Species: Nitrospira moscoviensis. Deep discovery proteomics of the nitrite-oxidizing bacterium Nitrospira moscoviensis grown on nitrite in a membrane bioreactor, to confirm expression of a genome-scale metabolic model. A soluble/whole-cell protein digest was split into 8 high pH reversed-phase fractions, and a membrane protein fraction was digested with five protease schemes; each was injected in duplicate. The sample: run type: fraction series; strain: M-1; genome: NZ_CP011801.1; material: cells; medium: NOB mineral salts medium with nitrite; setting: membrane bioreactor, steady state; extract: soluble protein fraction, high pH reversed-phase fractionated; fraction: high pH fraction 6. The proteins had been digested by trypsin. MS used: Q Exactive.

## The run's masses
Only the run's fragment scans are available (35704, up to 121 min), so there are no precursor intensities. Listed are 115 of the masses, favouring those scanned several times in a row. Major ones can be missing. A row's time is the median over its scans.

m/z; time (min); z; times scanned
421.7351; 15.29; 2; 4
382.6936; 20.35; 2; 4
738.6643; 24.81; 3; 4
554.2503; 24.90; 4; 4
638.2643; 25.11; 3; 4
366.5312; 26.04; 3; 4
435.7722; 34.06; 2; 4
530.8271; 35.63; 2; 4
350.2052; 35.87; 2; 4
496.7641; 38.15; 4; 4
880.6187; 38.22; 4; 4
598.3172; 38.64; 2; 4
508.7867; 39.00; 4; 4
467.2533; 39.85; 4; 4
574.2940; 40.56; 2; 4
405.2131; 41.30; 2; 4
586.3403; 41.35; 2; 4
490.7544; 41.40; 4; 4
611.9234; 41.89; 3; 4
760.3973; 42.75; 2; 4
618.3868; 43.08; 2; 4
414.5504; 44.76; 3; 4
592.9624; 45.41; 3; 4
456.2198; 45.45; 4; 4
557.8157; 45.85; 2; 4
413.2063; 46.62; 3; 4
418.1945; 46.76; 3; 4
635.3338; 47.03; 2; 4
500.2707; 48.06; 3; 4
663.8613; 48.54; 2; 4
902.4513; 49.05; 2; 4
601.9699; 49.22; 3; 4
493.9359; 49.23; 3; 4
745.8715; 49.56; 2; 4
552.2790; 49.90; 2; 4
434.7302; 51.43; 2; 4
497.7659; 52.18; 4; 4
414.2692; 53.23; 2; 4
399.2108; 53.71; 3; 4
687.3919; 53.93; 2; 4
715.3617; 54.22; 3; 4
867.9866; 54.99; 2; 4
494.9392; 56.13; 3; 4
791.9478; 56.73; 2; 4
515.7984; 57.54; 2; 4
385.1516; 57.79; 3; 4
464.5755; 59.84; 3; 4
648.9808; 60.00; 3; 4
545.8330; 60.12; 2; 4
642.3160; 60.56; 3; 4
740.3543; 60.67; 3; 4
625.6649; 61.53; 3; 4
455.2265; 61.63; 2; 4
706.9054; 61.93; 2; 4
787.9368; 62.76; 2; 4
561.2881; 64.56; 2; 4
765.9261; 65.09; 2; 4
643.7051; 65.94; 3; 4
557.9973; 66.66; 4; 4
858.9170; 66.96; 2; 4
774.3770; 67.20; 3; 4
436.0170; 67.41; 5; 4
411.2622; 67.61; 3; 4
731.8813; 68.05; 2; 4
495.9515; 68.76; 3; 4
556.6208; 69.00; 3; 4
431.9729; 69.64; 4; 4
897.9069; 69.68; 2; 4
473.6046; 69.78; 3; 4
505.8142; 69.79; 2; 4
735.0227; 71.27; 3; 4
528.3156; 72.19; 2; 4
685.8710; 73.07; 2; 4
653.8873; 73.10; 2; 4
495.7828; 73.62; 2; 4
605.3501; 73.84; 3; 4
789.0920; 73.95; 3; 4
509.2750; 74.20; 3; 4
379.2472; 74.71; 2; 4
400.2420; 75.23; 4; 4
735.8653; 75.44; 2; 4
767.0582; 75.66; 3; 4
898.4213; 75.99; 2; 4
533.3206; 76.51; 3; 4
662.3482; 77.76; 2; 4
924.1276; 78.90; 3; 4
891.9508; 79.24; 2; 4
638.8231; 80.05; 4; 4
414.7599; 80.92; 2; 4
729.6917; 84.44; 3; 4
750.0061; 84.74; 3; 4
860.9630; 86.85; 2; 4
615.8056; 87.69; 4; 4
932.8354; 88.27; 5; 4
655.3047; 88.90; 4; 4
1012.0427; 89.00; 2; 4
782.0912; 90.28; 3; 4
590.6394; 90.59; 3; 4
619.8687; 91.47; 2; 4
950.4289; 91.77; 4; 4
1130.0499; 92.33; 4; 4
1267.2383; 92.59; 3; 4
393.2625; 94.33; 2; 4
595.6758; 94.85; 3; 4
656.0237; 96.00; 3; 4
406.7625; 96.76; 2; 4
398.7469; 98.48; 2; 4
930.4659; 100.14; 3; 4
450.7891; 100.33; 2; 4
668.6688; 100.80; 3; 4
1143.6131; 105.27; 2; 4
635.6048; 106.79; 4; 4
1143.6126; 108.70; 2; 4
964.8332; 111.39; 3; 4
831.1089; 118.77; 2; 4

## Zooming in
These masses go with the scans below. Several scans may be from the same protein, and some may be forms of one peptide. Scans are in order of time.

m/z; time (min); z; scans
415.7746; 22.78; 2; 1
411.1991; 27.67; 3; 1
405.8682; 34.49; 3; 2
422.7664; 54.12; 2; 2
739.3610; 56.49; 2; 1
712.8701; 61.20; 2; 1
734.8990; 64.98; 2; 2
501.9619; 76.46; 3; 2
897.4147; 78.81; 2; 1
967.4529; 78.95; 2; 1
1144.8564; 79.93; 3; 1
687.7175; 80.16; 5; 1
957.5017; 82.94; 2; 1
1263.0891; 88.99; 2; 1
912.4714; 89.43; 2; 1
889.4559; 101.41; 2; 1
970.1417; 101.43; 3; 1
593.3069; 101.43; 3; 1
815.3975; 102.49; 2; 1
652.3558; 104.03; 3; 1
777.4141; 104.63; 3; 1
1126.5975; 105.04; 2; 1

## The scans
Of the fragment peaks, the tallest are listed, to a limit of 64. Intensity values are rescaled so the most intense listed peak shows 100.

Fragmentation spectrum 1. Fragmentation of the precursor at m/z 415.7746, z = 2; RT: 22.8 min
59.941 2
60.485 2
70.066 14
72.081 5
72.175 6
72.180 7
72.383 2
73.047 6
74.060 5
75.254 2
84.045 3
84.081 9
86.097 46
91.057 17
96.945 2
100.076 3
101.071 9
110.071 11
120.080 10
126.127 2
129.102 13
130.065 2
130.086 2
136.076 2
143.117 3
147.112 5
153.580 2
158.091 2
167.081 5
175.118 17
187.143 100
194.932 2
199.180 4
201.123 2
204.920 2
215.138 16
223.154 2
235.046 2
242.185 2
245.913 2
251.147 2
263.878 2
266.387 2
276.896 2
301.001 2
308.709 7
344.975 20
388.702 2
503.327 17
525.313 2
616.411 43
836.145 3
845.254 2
Peak identities: a_1+ = 74.060; imm K-NH3 = 84.081; imm L/I = 86.097; y_1-NH3+ = 158.091; y_1+ = 175.118; a_2+ = 187.143; internal LS = 201.123; b_2+ = 215.138; internal LK = 242.185; y_5++ = 308.709; y_4+ = 503.327; y_5+ = 616.411
Putative peptide: TILSLKR, 60%

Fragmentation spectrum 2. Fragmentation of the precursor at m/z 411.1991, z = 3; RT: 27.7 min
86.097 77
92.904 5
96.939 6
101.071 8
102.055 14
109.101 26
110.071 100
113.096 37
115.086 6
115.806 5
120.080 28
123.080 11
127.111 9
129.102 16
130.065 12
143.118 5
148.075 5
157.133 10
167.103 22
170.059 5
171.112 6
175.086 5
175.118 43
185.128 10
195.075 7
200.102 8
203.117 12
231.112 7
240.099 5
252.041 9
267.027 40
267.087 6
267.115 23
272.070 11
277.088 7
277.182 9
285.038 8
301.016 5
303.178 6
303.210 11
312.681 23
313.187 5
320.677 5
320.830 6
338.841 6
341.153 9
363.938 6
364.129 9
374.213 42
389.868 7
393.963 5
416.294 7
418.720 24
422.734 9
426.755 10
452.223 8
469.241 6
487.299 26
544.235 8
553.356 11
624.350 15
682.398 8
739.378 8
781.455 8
Peak identities: imm L/I = 86.097; imm Q = 101.071; imm H = 110.071; imm F = 120.080; internal LA-CO = 157.133; y_1+ = 175.118; internal LA = 185.128; internal AQ = 200.102; b_2-CH4SO+ = 231.112; a_2+ = 267.115; y_2+ = 303.178; y_5++ = 312.681; internal LAQ = 313.187; y_3+ = 374.213; prec-CH4SO+++ = 389.868; y_7++ = 418.720; y_8++ = 469.241; y_4+ = 487.299; b_5-CH4SO+ = 544.235; y_5+ = 624.350; y_6+ = 739.378
Putative peptide: M(ox)FTPDHLAQR, 99%

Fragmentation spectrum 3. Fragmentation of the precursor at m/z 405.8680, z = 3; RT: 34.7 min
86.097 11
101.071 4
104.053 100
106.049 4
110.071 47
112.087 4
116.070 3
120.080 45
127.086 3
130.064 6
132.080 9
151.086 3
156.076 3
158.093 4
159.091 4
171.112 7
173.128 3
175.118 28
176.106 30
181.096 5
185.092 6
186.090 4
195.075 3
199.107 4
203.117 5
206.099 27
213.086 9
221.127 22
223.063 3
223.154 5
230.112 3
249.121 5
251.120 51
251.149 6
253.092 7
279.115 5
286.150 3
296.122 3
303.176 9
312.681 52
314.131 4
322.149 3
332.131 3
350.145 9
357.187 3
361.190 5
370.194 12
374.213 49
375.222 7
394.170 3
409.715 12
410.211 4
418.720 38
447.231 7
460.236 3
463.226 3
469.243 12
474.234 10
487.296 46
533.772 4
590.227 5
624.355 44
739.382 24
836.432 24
Relative to scan 2, this peptide measures about 15.99 Da lighter. Shared peaks include scan 2's y_2+, y_3+, y_4+, y_5+, y_5++, y_6+, y_7++ and y_8++.
Peak identities: imm L/I = 86.097; imm Q = 101.071; imm M = 104.053; imm H = 110.071; imm R-NH3 = 112.087; imm F = 120.080; y_1-NH3+ = 158.093; internal TP-CO = 171.112; y_1+ = 175.118; internal TP-H2O = 181.096; internal PD-CO = 185.092; internal TP = 199.107; internal PD = 213.086; internal FT-CO = 221.127; internal HL-CO = 223.154; internal FT = 249.121; a_2+ = 251.120; internal HL = 251.149; internal DH = 253.092; b_2+ = 279.115; y_2-NH3+ = 286.150; internal TPD-H2O = 296.122; y_2+ = 303.176; y_5++ = 312.681; internal TPD = 314.131; internal PDH = 350.145; y_3-NH3+ = 357.187; y_6-H2O++ = 361.190; y_6++ = 370.194; y_3+ = 374.213; y_7-H2O++ = 409.715; y_7-NH3++ = 410.211; y_7++ = 418.720; y_8-H2O++ = 460.236; internal PDHL = 463.226; y_8++ = 469.243; y_4+ = 487.296; y_9-H2O++ = 533.772; y_5+ = 624.355; y_6+ = 739.382; y_7+ = 836.432
Putative peptide: MFTPDHLAQR, 99%

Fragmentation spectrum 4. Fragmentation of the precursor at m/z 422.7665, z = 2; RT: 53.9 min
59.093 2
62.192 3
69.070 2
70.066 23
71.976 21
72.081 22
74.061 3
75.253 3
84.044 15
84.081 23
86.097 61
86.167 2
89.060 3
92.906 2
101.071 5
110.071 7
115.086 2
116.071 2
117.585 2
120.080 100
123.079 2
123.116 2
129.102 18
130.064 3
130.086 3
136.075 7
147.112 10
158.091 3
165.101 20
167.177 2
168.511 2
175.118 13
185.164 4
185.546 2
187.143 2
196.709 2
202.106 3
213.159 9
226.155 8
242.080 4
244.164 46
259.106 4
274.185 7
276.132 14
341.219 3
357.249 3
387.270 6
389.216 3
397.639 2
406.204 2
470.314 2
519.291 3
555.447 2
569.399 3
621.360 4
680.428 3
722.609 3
Peak identities: imm P = 70.066; imm V = 72.081; imm Q-NH3 = 84.044; imm K-NH3 = 84.081; imm L/I = 86.097; imm Q = 101.071; imm F = 120.080; y_1-H2O+ = 129.102; y_1-NH3+ = 130.086; y_1+ = 147.112; internal IV-CO = 185.164; internal IV = 213.159; y_2-H2O+ = 226.155; y_2+ = 244.164; b_2-NH3+ = 259.106; b_2+ = 276.132; internal QIV = 341.219; y_3+ = 357.249; b_3+ = 389.216; y_5+ = 569.399; y_6-NH3+ = 680.428
Putative peptide: FQIVIPK, 99%

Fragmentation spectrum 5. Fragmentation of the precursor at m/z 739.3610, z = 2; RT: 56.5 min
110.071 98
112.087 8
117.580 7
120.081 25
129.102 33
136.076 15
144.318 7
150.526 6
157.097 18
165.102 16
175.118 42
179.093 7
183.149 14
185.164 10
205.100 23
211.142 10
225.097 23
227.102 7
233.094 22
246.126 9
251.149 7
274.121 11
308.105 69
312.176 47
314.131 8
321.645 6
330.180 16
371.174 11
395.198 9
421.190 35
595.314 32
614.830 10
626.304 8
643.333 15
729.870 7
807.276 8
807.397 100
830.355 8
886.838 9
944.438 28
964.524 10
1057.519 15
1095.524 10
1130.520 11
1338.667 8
Peak identities: imm H = 110.071; imm R-NH3 = 112.087; imm F = 120.081; imm Y = 136.076; y_1+ = 175.118; internal C(cam)I-CO = 246.126; internal LH = 251.149; internal C(cam)I = 274.121; b_2+ = 308.105; internal PDT = 314.131; y_3+ = 395.198; b_3+ = 421.190; y_5+ = 595.314; y_7+ = 807.397; y_8+ = 944.438; y_9+ = 1057.519
Putative peptide: FC(cam)ILHPDTVYGR, 99%

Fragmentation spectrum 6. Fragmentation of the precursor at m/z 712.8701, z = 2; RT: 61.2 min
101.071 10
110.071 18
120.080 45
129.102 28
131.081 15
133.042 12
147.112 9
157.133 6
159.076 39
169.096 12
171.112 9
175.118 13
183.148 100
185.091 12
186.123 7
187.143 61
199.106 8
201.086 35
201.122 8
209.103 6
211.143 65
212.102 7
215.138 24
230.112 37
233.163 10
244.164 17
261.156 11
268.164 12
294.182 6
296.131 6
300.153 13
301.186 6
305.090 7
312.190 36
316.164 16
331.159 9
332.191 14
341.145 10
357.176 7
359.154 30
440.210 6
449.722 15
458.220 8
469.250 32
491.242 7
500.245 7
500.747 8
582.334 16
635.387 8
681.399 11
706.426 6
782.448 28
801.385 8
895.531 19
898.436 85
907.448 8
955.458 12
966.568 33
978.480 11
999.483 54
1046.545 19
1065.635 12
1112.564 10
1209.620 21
Peak identities: imm Q = 101.071; imm F = 120.080; y_1-H2O+ = 129.102; y_1+ = 147.112; b_2-H2O+ = 169.096; y_2+ = 244.164; b_3-H2O+ = 316.164; y_8+ = 907.448; y_9+ = 978.480
Putative peptide: VSFIASQAEFTPK, 90%

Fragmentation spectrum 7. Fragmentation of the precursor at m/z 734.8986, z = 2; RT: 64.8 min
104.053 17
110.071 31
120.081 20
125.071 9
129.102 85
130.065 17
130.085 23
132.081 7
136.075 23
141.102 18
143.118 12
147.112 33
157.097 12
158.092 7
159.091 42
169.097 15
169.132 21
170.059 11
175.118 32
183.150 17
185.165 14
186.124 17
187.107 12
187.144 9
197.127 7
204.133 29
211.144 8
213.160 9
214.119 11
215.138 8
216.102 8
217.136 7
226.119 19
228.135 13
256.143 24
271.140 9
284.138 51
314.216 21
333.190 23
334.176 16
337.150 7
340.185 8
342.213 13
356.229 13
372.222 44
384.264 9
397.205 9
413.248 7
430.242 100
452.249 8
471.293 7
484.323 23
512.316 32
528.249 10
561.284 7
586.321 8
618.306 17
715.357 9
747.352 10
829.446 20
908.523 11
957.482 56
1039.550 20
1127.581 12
Peak identities: imm M = 104.053; y_1-H2O+ = 129.102; y_1-NH3+ = 130.085; y_1+ = 147.112; imm W = 159.091; b_2-NH3+ = 169.097; b_2+ = 186.124; internal GGV = 214.119; b_3-NH3+ = 226.119; internal GGVG = 271.140; a_4+ = 314.216; y_2+ = 333.190; internal PIE = 340.185; b_4+ = 342.213; internal PIEG = 397.205; y_3+ = 430.242; a_6+ = 484.323; b_6+ = 512.316; internal PIEGM = 528.249; y_4+ = 561.284; y_5+ = 618.306; y_6+ = 747.352; b_10+ = 908.523; y_8+ = 957.482; b_11+ = 1039.550; y_10+ = 1127.581
Putative peptide: KGGVGLPIEGMPWK, 99%

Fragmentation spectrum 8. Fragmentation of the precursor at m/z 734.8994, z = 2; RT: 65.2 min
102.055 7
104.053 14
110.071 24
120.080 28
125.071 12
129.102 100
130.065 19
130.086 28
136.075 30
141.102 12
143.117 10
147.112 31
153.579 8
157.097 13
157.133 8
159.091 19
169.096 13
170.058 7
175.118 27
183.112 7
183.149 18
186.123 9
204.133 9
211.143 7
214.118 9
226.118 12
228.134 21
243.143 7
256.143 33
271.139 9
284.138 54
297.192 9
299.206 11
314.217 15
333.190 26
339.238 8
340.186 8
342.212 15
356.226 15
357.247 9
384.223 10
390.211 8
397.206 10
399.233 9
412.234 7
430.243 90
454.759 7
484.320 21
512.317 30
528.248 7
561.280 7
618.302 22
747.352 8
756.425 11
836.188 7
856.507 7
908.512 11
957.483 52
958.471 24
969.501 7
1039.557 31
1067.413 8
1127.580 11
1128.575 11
Same precursor as scan 7 and at about the same time. Recurring here: scan 7's y_1+, y_2+, y_3+, y_4+, y_5+, y_6+, y_8+ and y_10+.
Peak identities: imm E = 102.055; imm M = 104.053; y_1-H2O+ = 129.102; y_1-NH3+ = 130.086; y_1+ = 147.112; imm W = 159.091; b_2-NH3+ = 169.096; b_2+ = 186.123; internal GGV = 214.118; b_3-NH3+ = 226.118; b_3+ = 243.143; internal GGVG = 271.139; a_4+ = 314.217; y_2+ = 333.190; internal PIE = 340.186; b_4+ = 342.212; internal PIEG = 397.206; b_5+ = 399.233; y_3-H2O+ = 412.234; y_3+ = 430.243; b_10++ = 454.759; a_6+ = 484.320; b_6+ = 512.317; internal PIEGM = 528.248; y_4+ = 561.280; y_5+ = 618.302; y_6+ = 747.352; b_10+ = 908.512; y_8+ = 957.483; b_11+ = 1039.557; y_10+ = 1127.580; y_10+ isotope = 1128.575
Putative peptide: KGGVGLPIEGMPWK, 99%

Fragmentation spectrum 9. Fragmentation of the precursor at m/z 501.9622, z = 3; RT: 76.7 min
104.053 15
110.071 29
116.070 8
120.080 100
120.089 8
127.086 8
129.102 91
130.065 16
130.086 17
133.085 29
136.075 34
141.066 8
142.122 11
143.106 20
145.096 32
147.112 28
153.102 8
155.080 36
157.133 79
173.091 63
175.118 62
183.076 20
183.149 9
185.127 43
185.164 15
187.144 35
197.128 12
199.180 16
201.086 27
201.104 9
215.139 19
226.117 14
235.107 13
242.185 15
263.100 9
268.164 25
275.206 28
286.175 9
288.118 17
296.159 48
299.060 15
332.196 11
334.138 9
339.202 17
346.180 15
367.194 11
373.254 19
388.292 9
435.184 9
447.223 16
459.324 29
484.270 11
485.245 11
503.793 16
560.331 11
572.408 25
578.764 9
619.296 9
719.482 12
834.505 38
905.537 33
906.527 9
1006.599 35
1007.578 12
Peak identities: imm F = 120.080; y_1-H2O+ = 129.102; y_1-NH3+ = 130.086; y_1+ = 147.112; a_2+ = 173.091; b_2-H2O+ = 183.076; b_2+ = 201.086; y_2+ = 275.206; a_3+ = 286.175; internal TAD = 288.118; b_3-H2O+ = 296.159; internal FLA = 332.196; internal ADF = 334.138; b_4-H2O+ = 367.194; y_3+ = 388.292; internal TADF = 435.184; internal ADFL = 447.223; y_4+ = 459.324; y_9++ = 503.793; y_10++ = 560.331; y_5+ = 572.408; y_6+ = 719.482; y_7+ = 834.505; y_8+ = 905.537; y_9+ = 1006.599
Putative peptide: EALALTADFLALKK, 99%

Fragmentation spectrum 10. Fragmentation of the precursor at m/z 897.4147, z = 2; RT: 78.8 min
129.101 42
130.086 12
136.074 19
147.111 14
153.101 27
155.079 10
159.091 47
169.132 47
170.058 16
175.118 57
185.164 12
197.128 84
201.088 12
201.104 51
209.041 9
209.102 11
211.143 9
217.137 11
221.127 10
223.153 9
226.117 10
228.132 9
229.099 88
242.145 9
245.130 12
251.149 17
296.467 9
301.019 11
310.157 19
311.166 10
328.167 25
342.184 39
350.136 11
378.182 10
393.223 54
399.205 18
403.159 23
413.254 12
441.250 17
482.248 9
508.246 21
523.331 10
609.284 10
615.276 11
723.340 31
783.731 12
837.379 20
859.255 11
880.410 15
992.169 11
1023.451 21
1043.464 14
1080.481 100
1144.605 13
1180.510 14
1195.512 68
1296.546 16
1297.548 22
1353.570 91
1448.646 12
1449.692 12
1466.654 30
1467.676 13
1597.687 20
Peak identities: imm W = 159.091; a_2+ = 169.132; y_1+ = 175.118; b_2+ = 197.128; internal PM-CO = 201.104; internal ML-CO = 217.137; internal PM = 229.099; internal ML = 245.130; b_3-H2O+ = 310.157; b_3+ = 328.167; internal PML = 342.184; y_3+ = 393.223; internal PMLG = 399.205; a_4+ = 413.254; b_4+ = 441.250; y_4+ = 508.246; internal PMLGTN(deam) = 615.276; y_6+ = 723.340; y_7+ = 837.379; y_8+ = 1023.451; y_9+ = 1080.481; y_10+ = 1195.512; y_11+ = 1296.546; y_11+ isotope = 1297.548; y_12+ = 1353.570; y_13-H2O+ = 1448.646; y_13+ = 1466.654; y_14+ = 1597.687
Putative peptide: VPMLGTN(deam)GWNSQDFAR, 99%

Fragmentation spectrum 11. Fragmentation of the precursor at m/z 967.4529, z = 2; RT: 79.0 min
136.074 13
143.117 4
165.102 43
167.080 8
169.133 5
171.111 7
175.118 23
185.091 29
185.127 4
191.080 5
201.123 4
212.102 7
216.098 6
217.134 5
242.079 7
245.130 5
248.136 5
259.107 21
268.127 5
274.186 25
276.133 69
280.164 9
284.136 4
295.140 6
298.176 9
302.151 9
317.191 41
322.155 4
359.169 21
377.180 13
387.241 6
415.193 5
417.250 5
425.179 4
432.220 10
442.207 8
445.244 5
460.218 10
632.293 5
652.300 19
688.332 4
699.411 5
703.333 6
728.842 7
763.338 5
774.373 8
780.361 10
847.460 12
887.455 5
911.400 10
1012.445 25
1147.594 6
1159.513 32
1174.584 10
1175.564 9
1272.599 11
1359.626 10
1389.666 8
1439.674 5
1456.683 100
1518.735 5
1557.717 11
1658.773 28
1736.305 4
Peak identities: imm Y = 136.074; internal PS-H2O = 167.080; y_1+ = 175.118; internal PS = 185.091; internal SL = 201.123; a_2+ = 248.136; b_2-NH3+ = 259.107; b_2+ = 276.133; internal PSL-H2O = 280.164; internal PSL = 298.176; y_3+ = 317.191; b_3-H2O+ = 359.169; b_3+ = 377.180; y_4-NH3+ = 415.193; y_4+ = 432.220; internal PSLF = 445.244; b_4-H2O+ = 460.218; y_6+ = 652.300; y_13++ = 728.842; y_7-NH3+ = 763.338; y_7+ = 780.361; y_8+ = 911.400; y_9+ = 1012.445; y_10+ = 1159.513; y_11+ = 1272.599; y_12+ = 1359.626; y_13+ = 1456.683; y_14+ = 1557.717; y_15+ = 1658.773
Putative peptide: FQTTPSLFTMQGYDAAR, 99%
Another precursor seems to contribute: LMGIESQGMVLAAGDADVR (2+, m/z 966.98): b_2+ = 245.130; y_2+ = 274.186; b_3+ = 302.151; y_6+ = 632.293; y_7+ = 703.333; y_8+ = 774.373; y_9+ = 887.455; y_12+ = 1174.584; y_14+ = 1389.666

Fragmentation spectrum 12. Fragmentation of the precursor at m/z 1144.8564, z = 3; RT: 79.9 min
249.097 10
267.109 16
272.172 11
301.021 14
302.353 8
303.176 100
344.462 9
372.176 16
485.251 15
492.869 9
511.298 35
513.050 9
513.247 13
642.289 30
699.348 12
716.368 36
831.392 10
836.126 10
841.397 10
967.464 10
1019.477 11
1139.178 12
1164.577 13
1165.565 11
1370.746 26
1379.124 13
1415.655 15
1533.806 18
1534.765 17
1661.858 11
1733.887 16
Peak identities: internal EH-H2O = 249.097; internal EH = 267.109; y_2+ = 303.176; a_4+ = 485.251; b_4+ = 513.247; b_5+ = 642.289; y_6-NH3+ = 699.348; y_6+ = 716.368; y_7+ = 831.392; y_15++ = 841.397; y_10+ = 1164.577; y_13+ = 1415.655
Putative peptide: VFEHELQSC(cam)LFSC(cam)IHEGGHGLYDQGLDQR isolated at M+1, 90%

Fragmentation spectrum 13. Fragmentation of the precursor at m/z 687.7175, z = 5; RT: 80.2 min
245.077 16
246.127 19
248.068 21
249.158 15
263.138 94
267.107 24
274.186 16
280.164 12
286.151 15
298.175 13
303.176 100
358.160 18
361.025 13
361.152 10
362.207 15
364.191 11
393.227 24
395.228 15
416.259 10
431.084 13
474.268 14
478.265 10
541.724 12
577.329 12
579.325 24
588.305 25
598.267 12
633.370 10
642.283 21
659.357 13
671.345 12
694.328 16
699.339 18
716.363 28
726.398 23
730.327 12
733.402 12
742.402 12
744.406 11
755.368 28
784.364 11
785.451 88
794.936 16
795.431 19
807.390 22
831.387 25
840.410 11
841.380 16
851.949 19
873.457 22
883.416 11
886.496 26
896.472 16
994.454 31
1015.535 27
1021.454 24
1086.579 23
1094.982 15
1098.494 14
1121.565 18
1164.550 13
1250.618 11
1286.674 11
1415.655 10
Peak identities: y_2-NH3+ = 286.151; y_2+ = 303.176; internal SC(cam)L = 361.152; y_5+ = 588.305; b_5+ = 642.283; y_6-NH3+ = 699.339; y_6+ = 716.363; y_19+++ = 730.327; b_6+ = 755.368; y_7+ = 831.387; y_15++ = 841.380; b_7+ = 883.416; y_8+ = 994.454; y_18++ = 1021.454; y_19++ = 1094.982; y_10+ = 1164.550; y_13+ = 1415.655
Putative peptide: VFEHELQSC(cam)LFSC(cam)IHEGGHGLYDQGLDQR isolated at M+3, 90%

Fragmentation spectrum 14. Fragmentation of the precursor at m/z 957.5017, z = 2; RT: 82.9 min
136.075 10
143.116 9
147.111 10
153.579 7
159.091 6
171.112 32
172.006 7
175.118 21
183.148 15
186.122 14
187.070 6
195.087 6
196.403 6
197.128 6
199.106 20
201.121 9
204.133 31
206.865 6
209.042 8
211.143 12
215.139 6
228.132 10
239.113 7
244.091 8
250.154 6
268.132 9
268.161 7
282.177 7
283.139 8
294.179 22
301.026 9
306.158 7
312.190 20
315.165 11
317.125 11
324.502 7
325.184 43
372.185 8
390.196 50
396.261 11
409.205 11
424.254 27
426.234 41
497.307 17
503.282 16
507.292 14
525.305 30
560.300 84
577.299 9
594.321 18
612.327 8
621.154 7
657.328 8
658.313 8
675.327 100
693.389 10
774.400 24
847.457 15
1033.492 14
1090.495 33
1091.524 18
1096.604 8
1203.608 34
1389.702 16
Peak identities: y_1+ = 147.111; a_2+ = 171.112; internal PL-CO = 183.148; y_2-H2O+ = 186.122; internal GE = 187.070; b_2+ = 199.106; y_2+ = 204.133; internal PL = 211.143; internal LN = 228.132; internal GEG = 244.091; b_3-H2O+ = 294.179; b_3+ = 312.190; y_3-H2O+ = 315.165; internal GC(cam)V = 317.125; internal PLN = 325.184; y_4-H2O+ = 372.185; y_4+ = 390.196; b_4-NH3+ = 409.205; internal PLNV = 424.254; b_4+ = 426.234; a_5+ = 497.307; y_5+ = 503.282; b_5-H2O+ = 507.292; b_5+ = 525.305; y_6+ = 560.300; b_6-H2O+ = 594.321; b_6+ = 612.327; y_7-H2O+ = 657.328; y_7-NH3+ = 658.313; y_7+ = 675.327; b_7-H2O+ = 693.389; y_8+ = 774.400; y_10+ = 1033.492; y_11+ = 1090.495; y_12+ = 1203.608; y_14+ = 1389.702
Putative peptide: TPLNVSVLGC(cam)VVN(deam)GIGEGK, 99%

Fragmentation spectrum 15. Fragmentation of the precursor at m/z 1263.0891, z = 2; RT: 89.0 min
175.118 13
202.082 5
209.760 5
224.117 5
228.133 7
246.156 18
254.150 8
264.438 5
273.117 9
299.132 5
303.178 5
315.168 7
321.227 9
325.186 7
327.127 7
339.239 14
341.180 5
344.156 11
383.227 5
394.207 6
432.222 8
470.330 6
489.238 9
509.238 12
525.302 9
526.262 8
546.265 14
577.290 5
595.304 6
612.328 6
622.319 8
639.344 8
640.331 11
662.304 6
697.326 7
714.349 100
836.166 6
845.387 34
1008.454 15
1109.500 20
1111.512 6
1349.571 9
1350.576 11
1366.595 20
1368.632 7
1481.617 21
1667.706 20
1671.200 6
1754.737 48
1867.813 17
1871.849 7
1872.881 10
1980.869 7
Peak identities: y_1+ = 175.118; internal NS = 202.082; b_2+ = 228.133; y_2+ = 246.156; internal NSA = 273.117; b_3+ = 315.168; internal NSAA = 344.156; y_4+ = 432.222; y_5+ = 489.238; b_6-H2O+ = 526.262; y_6+ = 546.265; b_7-H2O+ = 639.344; b_7-NH3+ = 640.331; y_8-NH3+ = 697.326; y_8+ = 714.349; y_9+ = 845.387; y_10+ = 1008.454; y_11+ = 1109.500; y_13-NH3+ = 1349.571; y_13-NH3+ isotope = 1350.576; y_13+ = 1366.595; y_14+ = 1481.617; y_15+ = 1667.706; y_16+ = 1754.737; y_17+ = 1867.813
Putative peptide: INSAASLLSWDQETYMPAGGGEAR isolated at M+1, 99%

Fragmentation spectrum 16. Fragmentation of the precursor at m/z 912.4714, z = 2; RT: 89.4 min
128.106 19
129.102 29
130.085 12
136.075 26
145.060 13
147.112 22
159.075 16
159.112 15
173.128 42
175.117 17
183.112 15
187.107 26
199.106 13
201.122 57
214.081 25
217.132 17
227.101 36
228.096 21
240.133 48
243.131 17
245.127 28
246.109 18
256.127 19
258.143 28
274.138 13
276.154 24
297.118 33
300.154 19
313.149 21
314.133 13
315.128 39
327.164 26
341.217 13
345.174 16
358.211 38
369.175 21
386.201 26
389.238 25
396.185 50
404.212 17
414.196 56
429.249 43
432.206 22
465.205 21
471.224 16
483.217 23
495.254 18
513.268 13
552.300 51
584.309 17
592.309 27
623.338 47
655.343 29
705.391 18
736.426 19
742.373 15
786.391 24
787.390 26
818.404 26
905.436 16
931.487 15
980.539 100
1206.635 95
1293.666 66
Peak identities: y_1-H2O+ = 129.102; y_1-NH3+ = 130.085; imm Y = 136.075; internal GS = 145.060; y_1+ = 147.112; internal TG = 159.075; internal SV-CO = 159.112; a_2+ = 173.128; b_2-H2O+ = 183.112; internal SV = 187.107; internal PE-CO = 199.106; b_2+ = 201.122; internal PF-CO = 217.132; internal PE = 227.101; internal TGS-H2O = 228.096; b_3-H2O+ = 240.133; internal LE = 243.131; internal PF = 245.127; internal TGS = 246.109; internal SSV-H2O = 256.127; b_3+ = 258.143; internal SSV = 274.138; y_2+ = 276.154; internal SPE = 314.133; b_4-H2O+ = 327.164; b_4+ = 345.174; internal PFL = 358.211; y_3+ = 389.238; a_5+ = 404.212; b_5-H2O+ = 414.196; internal PFLA = 429.249; b_5+ = 432.206; internal PEPF = 471.224; b_6-H2O+ = 513.268; y_4+ = 552.300; internal PEPFL = 584.309; internal PFLAY = 592.309; y_5+ = 623.338; internal PEPFLA = 655.343; internal PFLAYL = 705.391; y_6+ = 736.426; y_8+ = 980.539; y_10+ = 1206.635; y_11+ = 1293.666
Putative peptide: VTGSSVSPEPFLAYLEK, 99%

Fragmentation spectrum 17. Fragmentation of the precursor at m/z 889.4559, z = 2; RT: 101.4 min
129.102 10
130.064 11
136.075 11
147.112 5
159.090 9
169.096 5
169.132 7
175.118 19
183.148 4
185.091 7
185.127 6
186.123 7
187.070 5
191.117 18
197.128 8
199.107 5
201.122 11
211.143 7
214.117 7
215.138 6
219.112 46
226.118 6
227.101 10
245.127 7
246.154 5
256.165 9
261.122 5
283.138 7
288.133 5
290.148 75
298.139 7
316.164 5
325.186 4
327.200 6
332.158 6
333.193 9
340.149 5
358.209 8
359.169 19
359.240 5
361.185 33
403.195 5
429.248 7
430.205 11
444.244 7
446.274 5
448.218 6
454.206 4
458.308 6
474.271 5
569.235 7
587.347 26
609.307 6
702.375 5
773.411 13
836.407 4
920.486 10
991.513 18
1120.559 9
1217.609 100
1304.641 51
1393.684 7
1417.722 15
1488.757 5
Peak identities: y_1+ = 175.118; internal SP = 185.091; internal AL = 185.127; internal AD = 187.070; a_2+ = 191.117; internal PE-CO = 199.107; internal LS = 201.122; b_2+ = 219.112; internal PE = 227.101; y_2+ = 246.154; internal AAL = 256.165; b_3+ = 290.148; internal PEA = 298.139; a_4+ = 333.193; y_3+ = 359.240; b_4+ = 361.185; a_5+ = 446.274; y_4+ = 458.308; b_5+ = 474.271; y_5+ = 587.347; y_11++ = 609.307; y_6+ = 702.375; y_7+ = 773.411; y_8+ = 920.486; y_9+ = 991.513; y_10+ = 1120.559; y_11+ = 1217.609; y_12+ = 1304.641; y_13+ = 1417.722; y_14+ = 1488.757
Putative peptide: AFAALSPEAFADEVLAR, 99%

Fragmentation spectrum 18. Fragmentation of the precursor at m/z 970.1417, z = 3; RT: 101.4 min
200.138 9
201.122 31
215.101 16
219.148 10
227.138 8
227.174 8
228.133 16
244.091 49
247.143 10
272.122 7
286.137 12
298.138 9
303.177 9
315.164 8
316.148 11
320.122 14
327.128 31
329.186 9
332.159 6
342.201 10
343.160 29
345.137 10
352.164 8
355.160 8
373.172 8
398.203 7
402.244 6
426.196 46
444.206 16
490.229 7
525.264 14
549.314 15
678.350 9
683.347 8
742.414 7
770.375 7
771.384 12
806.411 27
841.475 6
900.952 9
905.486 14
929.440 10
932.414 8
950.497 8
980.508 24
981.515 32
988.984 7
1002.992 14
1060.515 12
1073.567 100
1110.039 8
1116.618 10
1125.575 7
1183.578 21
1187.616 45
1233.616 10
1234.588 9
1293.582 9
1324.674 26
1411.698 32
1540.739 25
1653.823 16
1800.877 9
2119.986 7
Peak identities: internal VQ-CO = 200.138; b_2+ = 201.122; internal VD = 215.101; internal VF-CO = 219.148; internal VQ = 228.133; internal DGA = 244.091; internal VF = 247.143; internal VDG = 272.122; b_3-H2O+ = 298.138; y_2+ = 303.177; b_3+ = 316.148; internal DGF = 320.122; internal VDGA = 343.160; internal GFF = 352.164; b_4-H2O+ = 355.160; b_4+ = 373.172; y_3+ = 402.244; b_5-H2O+ = 426.196; b_5+ = 444.206; b_6-H2O+ = 525.264; y_4+ = 549.314; y_5+ = 678.350; y_6+ = 806.411; y_15++ = 900.952; y_7+ = 905.486; y_17++ = 1002.992; y_18++ = 1060.515; y_9+ = 1073.567; y_19++ = 1110.039; y_20++ = 1183.578; y_10+ = 1187.616; y_11+ = 1324.674; y_12+ = 1411.698; y_13+ = 1540.739; y_14+ = 1653.823; y_15+ = 1800.877; y_18+ = 2119.986
Putative peptide: TVDGAVFVDGFFLESHNPAVQEFVQR, 99%

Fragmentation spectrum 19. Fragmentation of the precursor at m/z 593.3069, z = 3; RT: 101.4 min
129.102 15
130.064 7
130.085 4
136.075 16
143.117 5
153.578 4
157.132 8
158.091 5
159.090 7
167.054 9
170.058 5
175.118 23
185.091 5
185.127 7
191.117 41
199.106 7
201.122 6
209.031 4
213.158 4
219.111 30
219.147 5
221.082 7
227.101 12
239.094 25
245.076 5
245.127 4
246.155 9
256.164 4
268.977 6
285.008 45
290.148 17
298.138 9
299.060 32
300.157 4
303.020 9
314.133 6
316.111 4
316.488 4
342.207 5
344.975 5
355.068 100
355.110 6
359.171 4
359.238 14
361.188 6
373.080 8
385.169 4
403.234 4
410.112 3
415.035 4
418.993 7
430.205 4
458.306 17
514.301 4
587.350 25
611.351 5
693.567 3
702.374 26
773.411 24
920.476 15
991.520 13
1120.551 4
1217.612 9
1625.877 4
The same neutral mass as scan 17, at another charge and at about the same time. Recurring here: scan 17's y_4+, y_5+, y_6+, y_7+, y_8+, y_9+, y_10+ and y_11+.
Peak identities: y_1-NH3+ = 158.091; y_1+ = 175.118; a_2+ = 191.117; b_2+ = 219.111; y_2+ = 246.155; internal AAL = 256.164; b_3+ = 290.148; internal PEA = 298.138; internal SPE = 314.133; internal ADE = 316.111; y_3+ = 359.238; b_4+ = 361.188; internal SPEA = 385.169; internal FAAL = 403.234; y_4+ = 458.306; y_5+ = 587.350; y_6+ = 702.374; y_7+ = 773.411; y_8+ = 920.476; y_9+ = 991.520; y_10+ = 1120.551; y_11+ = 1217.612
Putative peptide: AFAALSPEAFADEVLAR, 99%

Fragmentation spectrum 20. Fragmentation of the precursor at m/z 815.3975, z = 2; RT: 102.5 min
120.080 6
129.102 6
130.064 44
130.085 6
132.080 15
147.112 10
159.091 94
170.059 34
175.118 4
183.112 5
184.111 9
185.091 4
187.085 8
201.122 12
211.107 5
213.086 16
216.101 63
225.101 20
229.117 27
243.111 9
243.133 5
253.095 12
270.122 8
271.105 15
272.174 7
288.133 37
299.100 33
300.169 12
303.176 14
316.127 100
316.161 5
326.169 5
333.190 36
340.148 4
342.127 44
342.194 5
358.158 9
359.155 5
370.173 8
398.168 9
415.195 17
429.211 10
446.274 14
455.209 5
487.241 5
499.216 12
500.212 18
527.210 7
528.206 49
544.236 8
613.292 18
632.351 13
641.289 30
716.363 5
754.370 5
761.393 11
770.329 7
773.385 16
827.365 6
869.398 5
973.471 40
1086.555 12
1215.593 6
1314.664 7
Peak identities: y_1-H2O+ = 129.102; y_1-NH3+ = 130.085; y_1+ = 147.112; imm W = 159.091; a_2+ = 288.133; b_2+ = 316.127; y_2-NH3+ = 316.161; internal LPD = 326.169; y_2+ = 333.190; internal EVE-H2O = 340.148; internal PDE = 342.127; internal EVE = 358.158; b_3+ = 415.195; internal EWI = 429.211; y_3+ = 446.274; internal ELPD = 455.209; y_7++ = 487.241; internal PDEW = 528.206; b_4+ = 544.236; y_4+ = 632.351; internal PDEWI = 641.289; b_6+ = 754.370; y_5+ = 761.393; internal PDEWIW = 827.365; b_7+ = 869.398; y_7+ = 973.471; y_8+ = 1086.555; y_9+ = 1215.593; y_10+ = 1314.664
Putative peptide: WEVELPDEWIWK, 99%

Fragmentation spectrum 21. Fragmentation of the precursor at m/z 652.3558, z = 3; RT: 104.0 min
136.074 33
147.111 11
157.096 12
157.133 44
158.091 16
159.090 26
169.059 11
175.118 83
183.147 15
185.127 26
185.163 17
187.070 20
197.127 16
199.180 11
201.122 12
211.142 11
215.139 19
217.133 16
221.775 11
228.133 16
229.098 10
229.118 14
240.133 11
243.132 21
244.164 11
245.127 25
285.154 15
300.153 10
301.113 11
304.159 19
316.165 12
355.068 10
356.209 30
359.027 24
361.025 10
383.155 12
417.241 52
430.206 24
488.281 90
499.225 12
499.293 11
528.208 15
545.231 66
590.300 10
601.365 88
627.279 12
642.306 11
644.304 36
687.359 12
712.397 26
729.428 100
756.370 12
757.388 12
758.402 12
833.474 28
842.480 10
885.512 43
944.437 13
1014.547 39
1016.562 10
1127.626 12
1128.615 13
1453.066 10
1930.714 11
Peak identities: internal GV = 157.096; a_2+ = 157.133; y_1-NH3+ = 158.091; internal EG-H2O = 169.059; y_1+ = 175.118; b_2+ = 185.127; internal EG = 187.070; internal LE-CO = 215.139; internal PF-CO = 217.133; internal VQ = 228.133; internal LE = 243.132; internal PF = 245.127; internal GVQ = 285.154; internal LEG = 300.153; internal AND = 301.113; y_2+ = 304.159; internal APF = 316.165; y_6-H2O++ = 356.209; y_3+ = 417.241; internal PFAN = 430.206; y_4+ = 488.281; internal PFAND = 545.231; y_5+ = 601.365; internal PFANDV = 644.304; y_6-NH3+ = 712.397; y_6+ = 729.428; y_8+ = 885.512; y_9+ = 1014.547; y_10+ = 1127.626
Putative peptide: LAPFANDVLEGVQLALER, 99%

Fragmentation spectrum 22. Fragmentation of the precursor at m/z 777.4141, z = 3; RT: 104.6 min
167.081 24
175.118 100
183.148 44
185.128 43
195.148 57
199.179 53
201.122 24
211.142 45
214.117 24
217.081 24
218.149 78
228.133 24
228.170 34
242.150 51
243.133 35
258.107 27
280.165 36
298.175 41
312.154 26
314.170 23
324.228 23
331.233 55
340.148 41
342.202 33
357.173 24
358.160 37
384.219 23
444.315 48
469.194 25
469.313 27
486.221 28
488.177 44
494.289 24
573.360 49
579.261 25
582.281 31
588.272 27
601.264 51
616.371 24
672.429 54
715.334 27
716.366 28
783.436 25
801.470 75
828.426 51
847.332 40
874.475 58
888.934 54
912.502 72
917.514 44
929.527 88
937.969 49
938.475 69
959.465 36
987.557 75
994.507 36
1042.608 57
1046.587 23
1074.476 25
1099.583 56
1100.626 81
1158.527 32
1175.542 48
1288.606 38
Peak identities: y_2-NH3+ = 201.122; b_2-NH3+ = 211.142; y_2+ = 218.149; b_2+ = 228.170; y_3+ = 331.233; internal EVE-H2O = 340.148; internal VEL = 342.202; internal DQL = 357.173; internal EVE = 358.160; y_4+ = 444.315; internal PM(ox)DQ = 488.177; y_5+ = 573.360; b_10-H2O++ = 579.261; b_10++ = 588.272; internal PM(ox)DQL = 601.264; y_6+ = 672.429; b_6+ = 715.334; y_7+ = 801.470; b_7+ = 828.426; y_8-NH3+ = 912.502; y_8+ = 929.527; b_8+ = 959.465; y_17-H2O++ = 994.507; y_9+ = 1042.608; b_9+ = 1074.476; b_10-NH3+ = 1158.527; b_10+ = 1175.542; b_11+ = 1288.606
Putative peptide: KVPM(ox)DQLMDTLIQEVELLAK, 99%

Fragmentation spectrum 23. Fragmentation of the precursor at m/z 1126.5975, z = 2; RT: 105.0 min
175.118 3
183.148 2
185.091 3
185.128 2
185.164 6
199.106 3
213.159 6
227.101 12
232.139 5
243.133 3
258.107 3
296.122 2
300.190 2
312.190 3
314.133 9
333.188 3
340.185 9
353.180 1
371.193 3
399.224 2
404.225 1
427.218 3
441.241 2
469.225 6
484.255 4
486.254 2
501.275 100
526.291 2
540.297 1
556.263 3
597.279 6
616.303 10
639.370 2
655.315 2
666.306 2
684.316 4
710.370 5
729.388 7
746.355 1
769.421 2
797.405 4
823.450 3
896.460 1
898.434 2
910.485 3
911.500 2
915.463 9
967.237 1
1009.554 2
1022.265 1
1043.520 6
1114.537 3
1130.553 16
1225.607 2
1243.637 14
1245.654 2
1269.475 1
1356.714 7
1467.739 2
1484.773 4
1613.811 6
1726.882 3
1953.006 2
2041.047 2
Peak identities: y_1+ = 175.118; internal SP = 185.091; a_2+ = 185.164; internal PE-CO = 199.106; b_2+ = 213.159; internal PE = 227.101; y_2+ = 232.139; internal EI = 243.133; internal EQ = 258.107; internal SPE-H2O = 296.122; b_3+ = 300.190; internal SPE = 314.133; y_3+ = 333.188; internal PEI = 340.185; internal IEQ-H2O = 353.180; internal IEQ = 371.193; y_4+ = 404.225; internal SPEI = 427.218; internal PEIE = 469.225; y_5-NH3+ = 484.255; y_5+ = 501.275; b_5+ = 526.291; y_6+ = 616.303; b_6+ = 639.370; internal PEIEQL = 710.370; y_7+ = 729.388; b_8+ = 896.460; y_8-NH3+ = 898.434; y_8+ = 915.463; b_9+ = 1009.554; y_9+ = 1043.520; y_10+ = 1130.553; y_11-H2O+ = 1225.607; y_11+ = 1243.637; y_12+ = 1356.714; y_13-NH3+ = 1467.739; y_13+ = 1484.773; y_14+ = 1613.811; y_15+ = 1726.882; y_17+ = 1953.006
Putative peptide: LVSPEIEQLLSQWIDPATGR, 99%

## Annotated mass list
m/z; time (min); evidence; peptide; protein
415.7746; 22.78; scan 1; TILSLKR (uncertain); Metal-dependent carboxypeptidase (A0A0K2G9S9), if the peptide is right
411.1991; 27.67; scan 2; M(ox)FTPDHLAQR; Metal-dependent carboxypeptidase (A0A0K2G9S9)
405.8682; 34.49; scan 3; MFTPDHLAQR; Metal-dependent carboxypeptidase (A0A0K2G9S9)
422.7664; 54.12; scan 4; FQIVIPK; Transcriptional regulator, AbrB family (A0A0K2GIC0)
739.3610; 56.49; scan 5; FC(cam)ILHPDTVYGR; Putative Extracellular ligand-binding receptor (A0A0K2GGK7)
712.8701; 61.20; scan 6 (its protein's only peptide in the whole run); VSFIASQAEFTPK; Uncharacterized protein (A0A0K2GH24) (rests on one peptide)
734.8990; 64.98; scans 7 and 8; KGGVGLPIEGMPWK; Putative Cytochrome c (A0A0K2G8B3)
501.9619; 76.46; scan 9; EALALTADFLALKK; Putative Extracellular ligand-binding receptor (A0A0K2GGK7)
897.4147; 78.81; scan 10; VPMLGTN(deam)GWNSQDFAR; Putative Extracellular ligand-binding receptor (A0A0K2GGK7)
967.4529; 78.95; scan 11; FQTTPSLFTMQGYDAAR; Putative Extracellular ligand-binding receptor (A0A0K2GGK7)
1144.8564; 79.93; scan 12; VFEHELQSC(cam)LFSC(cam)IHEGGHGLYDQGLDQR isolated at M+1; Metal-dependent carboxypeptidase (A0A0K2G9S9)
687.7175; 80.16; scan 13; VFEHELQSC(cam)LFSC(cam)IHEGGHGLYDQGLDQR isolated at M+3; Metal-dependent carboxypeptidase (A0A0K2G9S9)
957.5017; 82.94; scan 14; TPLNVSVLGC(cam)VVN(deam)GIGEGK; ispG
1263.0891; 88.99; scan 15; INSAASLLSWDQETYMPAGGGEAR isolated at M+1; Metal-dependent carboxypeptidase (A0A0K2G9S9)
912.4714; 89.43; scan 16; VTGSSVSPEPFLAYLEK; Metal-dependent carboxypeptidase (A0A0K2G9S9)
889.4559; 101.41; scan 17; AFAALSPEAFADEVLAR; ribF
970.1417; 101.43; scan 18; TVDGAVFVDGFFLESHNPAVQEFVQR; Putative Extracellular ligand-binding receptor (A0A0K2GGK7)
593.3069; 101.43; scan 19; AFAALSPEAFADEVLAR; ribF
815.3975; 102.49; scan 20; WEVELPDEWIWK; Putative Cytochrome c (A0A0K2G8B3)
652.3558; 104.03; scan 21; LAPFANDVLEGVQLALER; Putative Extracellular ligand-binding receptor (A0A0K2GGK7)
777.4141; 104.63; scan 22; KVPM(ox)DQLMDTLIQEVELLAK; ispG
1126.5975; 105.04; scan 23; LVSPEIEQLLSQWIDPATGR; Metal-dependent carboxypeptidase (A0A0K2G9S9)

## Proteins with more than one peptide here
- Scans 2, 3, 12, 13, 15, 16 and 23: 5 peptides of Metal-dependent carboxypeptidase (NITMOv2_0918, A0A0K2G9S9). These scans cover residues 20-43, 58-77, 260-288 and 476-502 of its 510 residues. Scan 1 may belong here too.
- Scans 5, 9, 10, 11, 18 and 21: 6 peptides of Putative Extracellular ligand-binding receptor (NITMOv2_3703, A0A0K2GGK7). These scans cover residues 157-170, 292-309, 415-426, 526-541, 546-571 and 576-592 of its 651 residues.
- Scans 7, 8 and 20: 2 peptides of Putative Cytochrome c (NITMOv2_0739, A0A0K2G8B3). These scans cover residues 192-205 and 211-222 of its 239 residues.
- Scans 14 and 22: 2 peptides of 4-hydroxy-3-methylbut-2-en-1-yl diphosphate synthase (flavodoxin) (ispG, A0A0K2G879). These scans cover residues 291-309 and 333-352 of its 394 residues.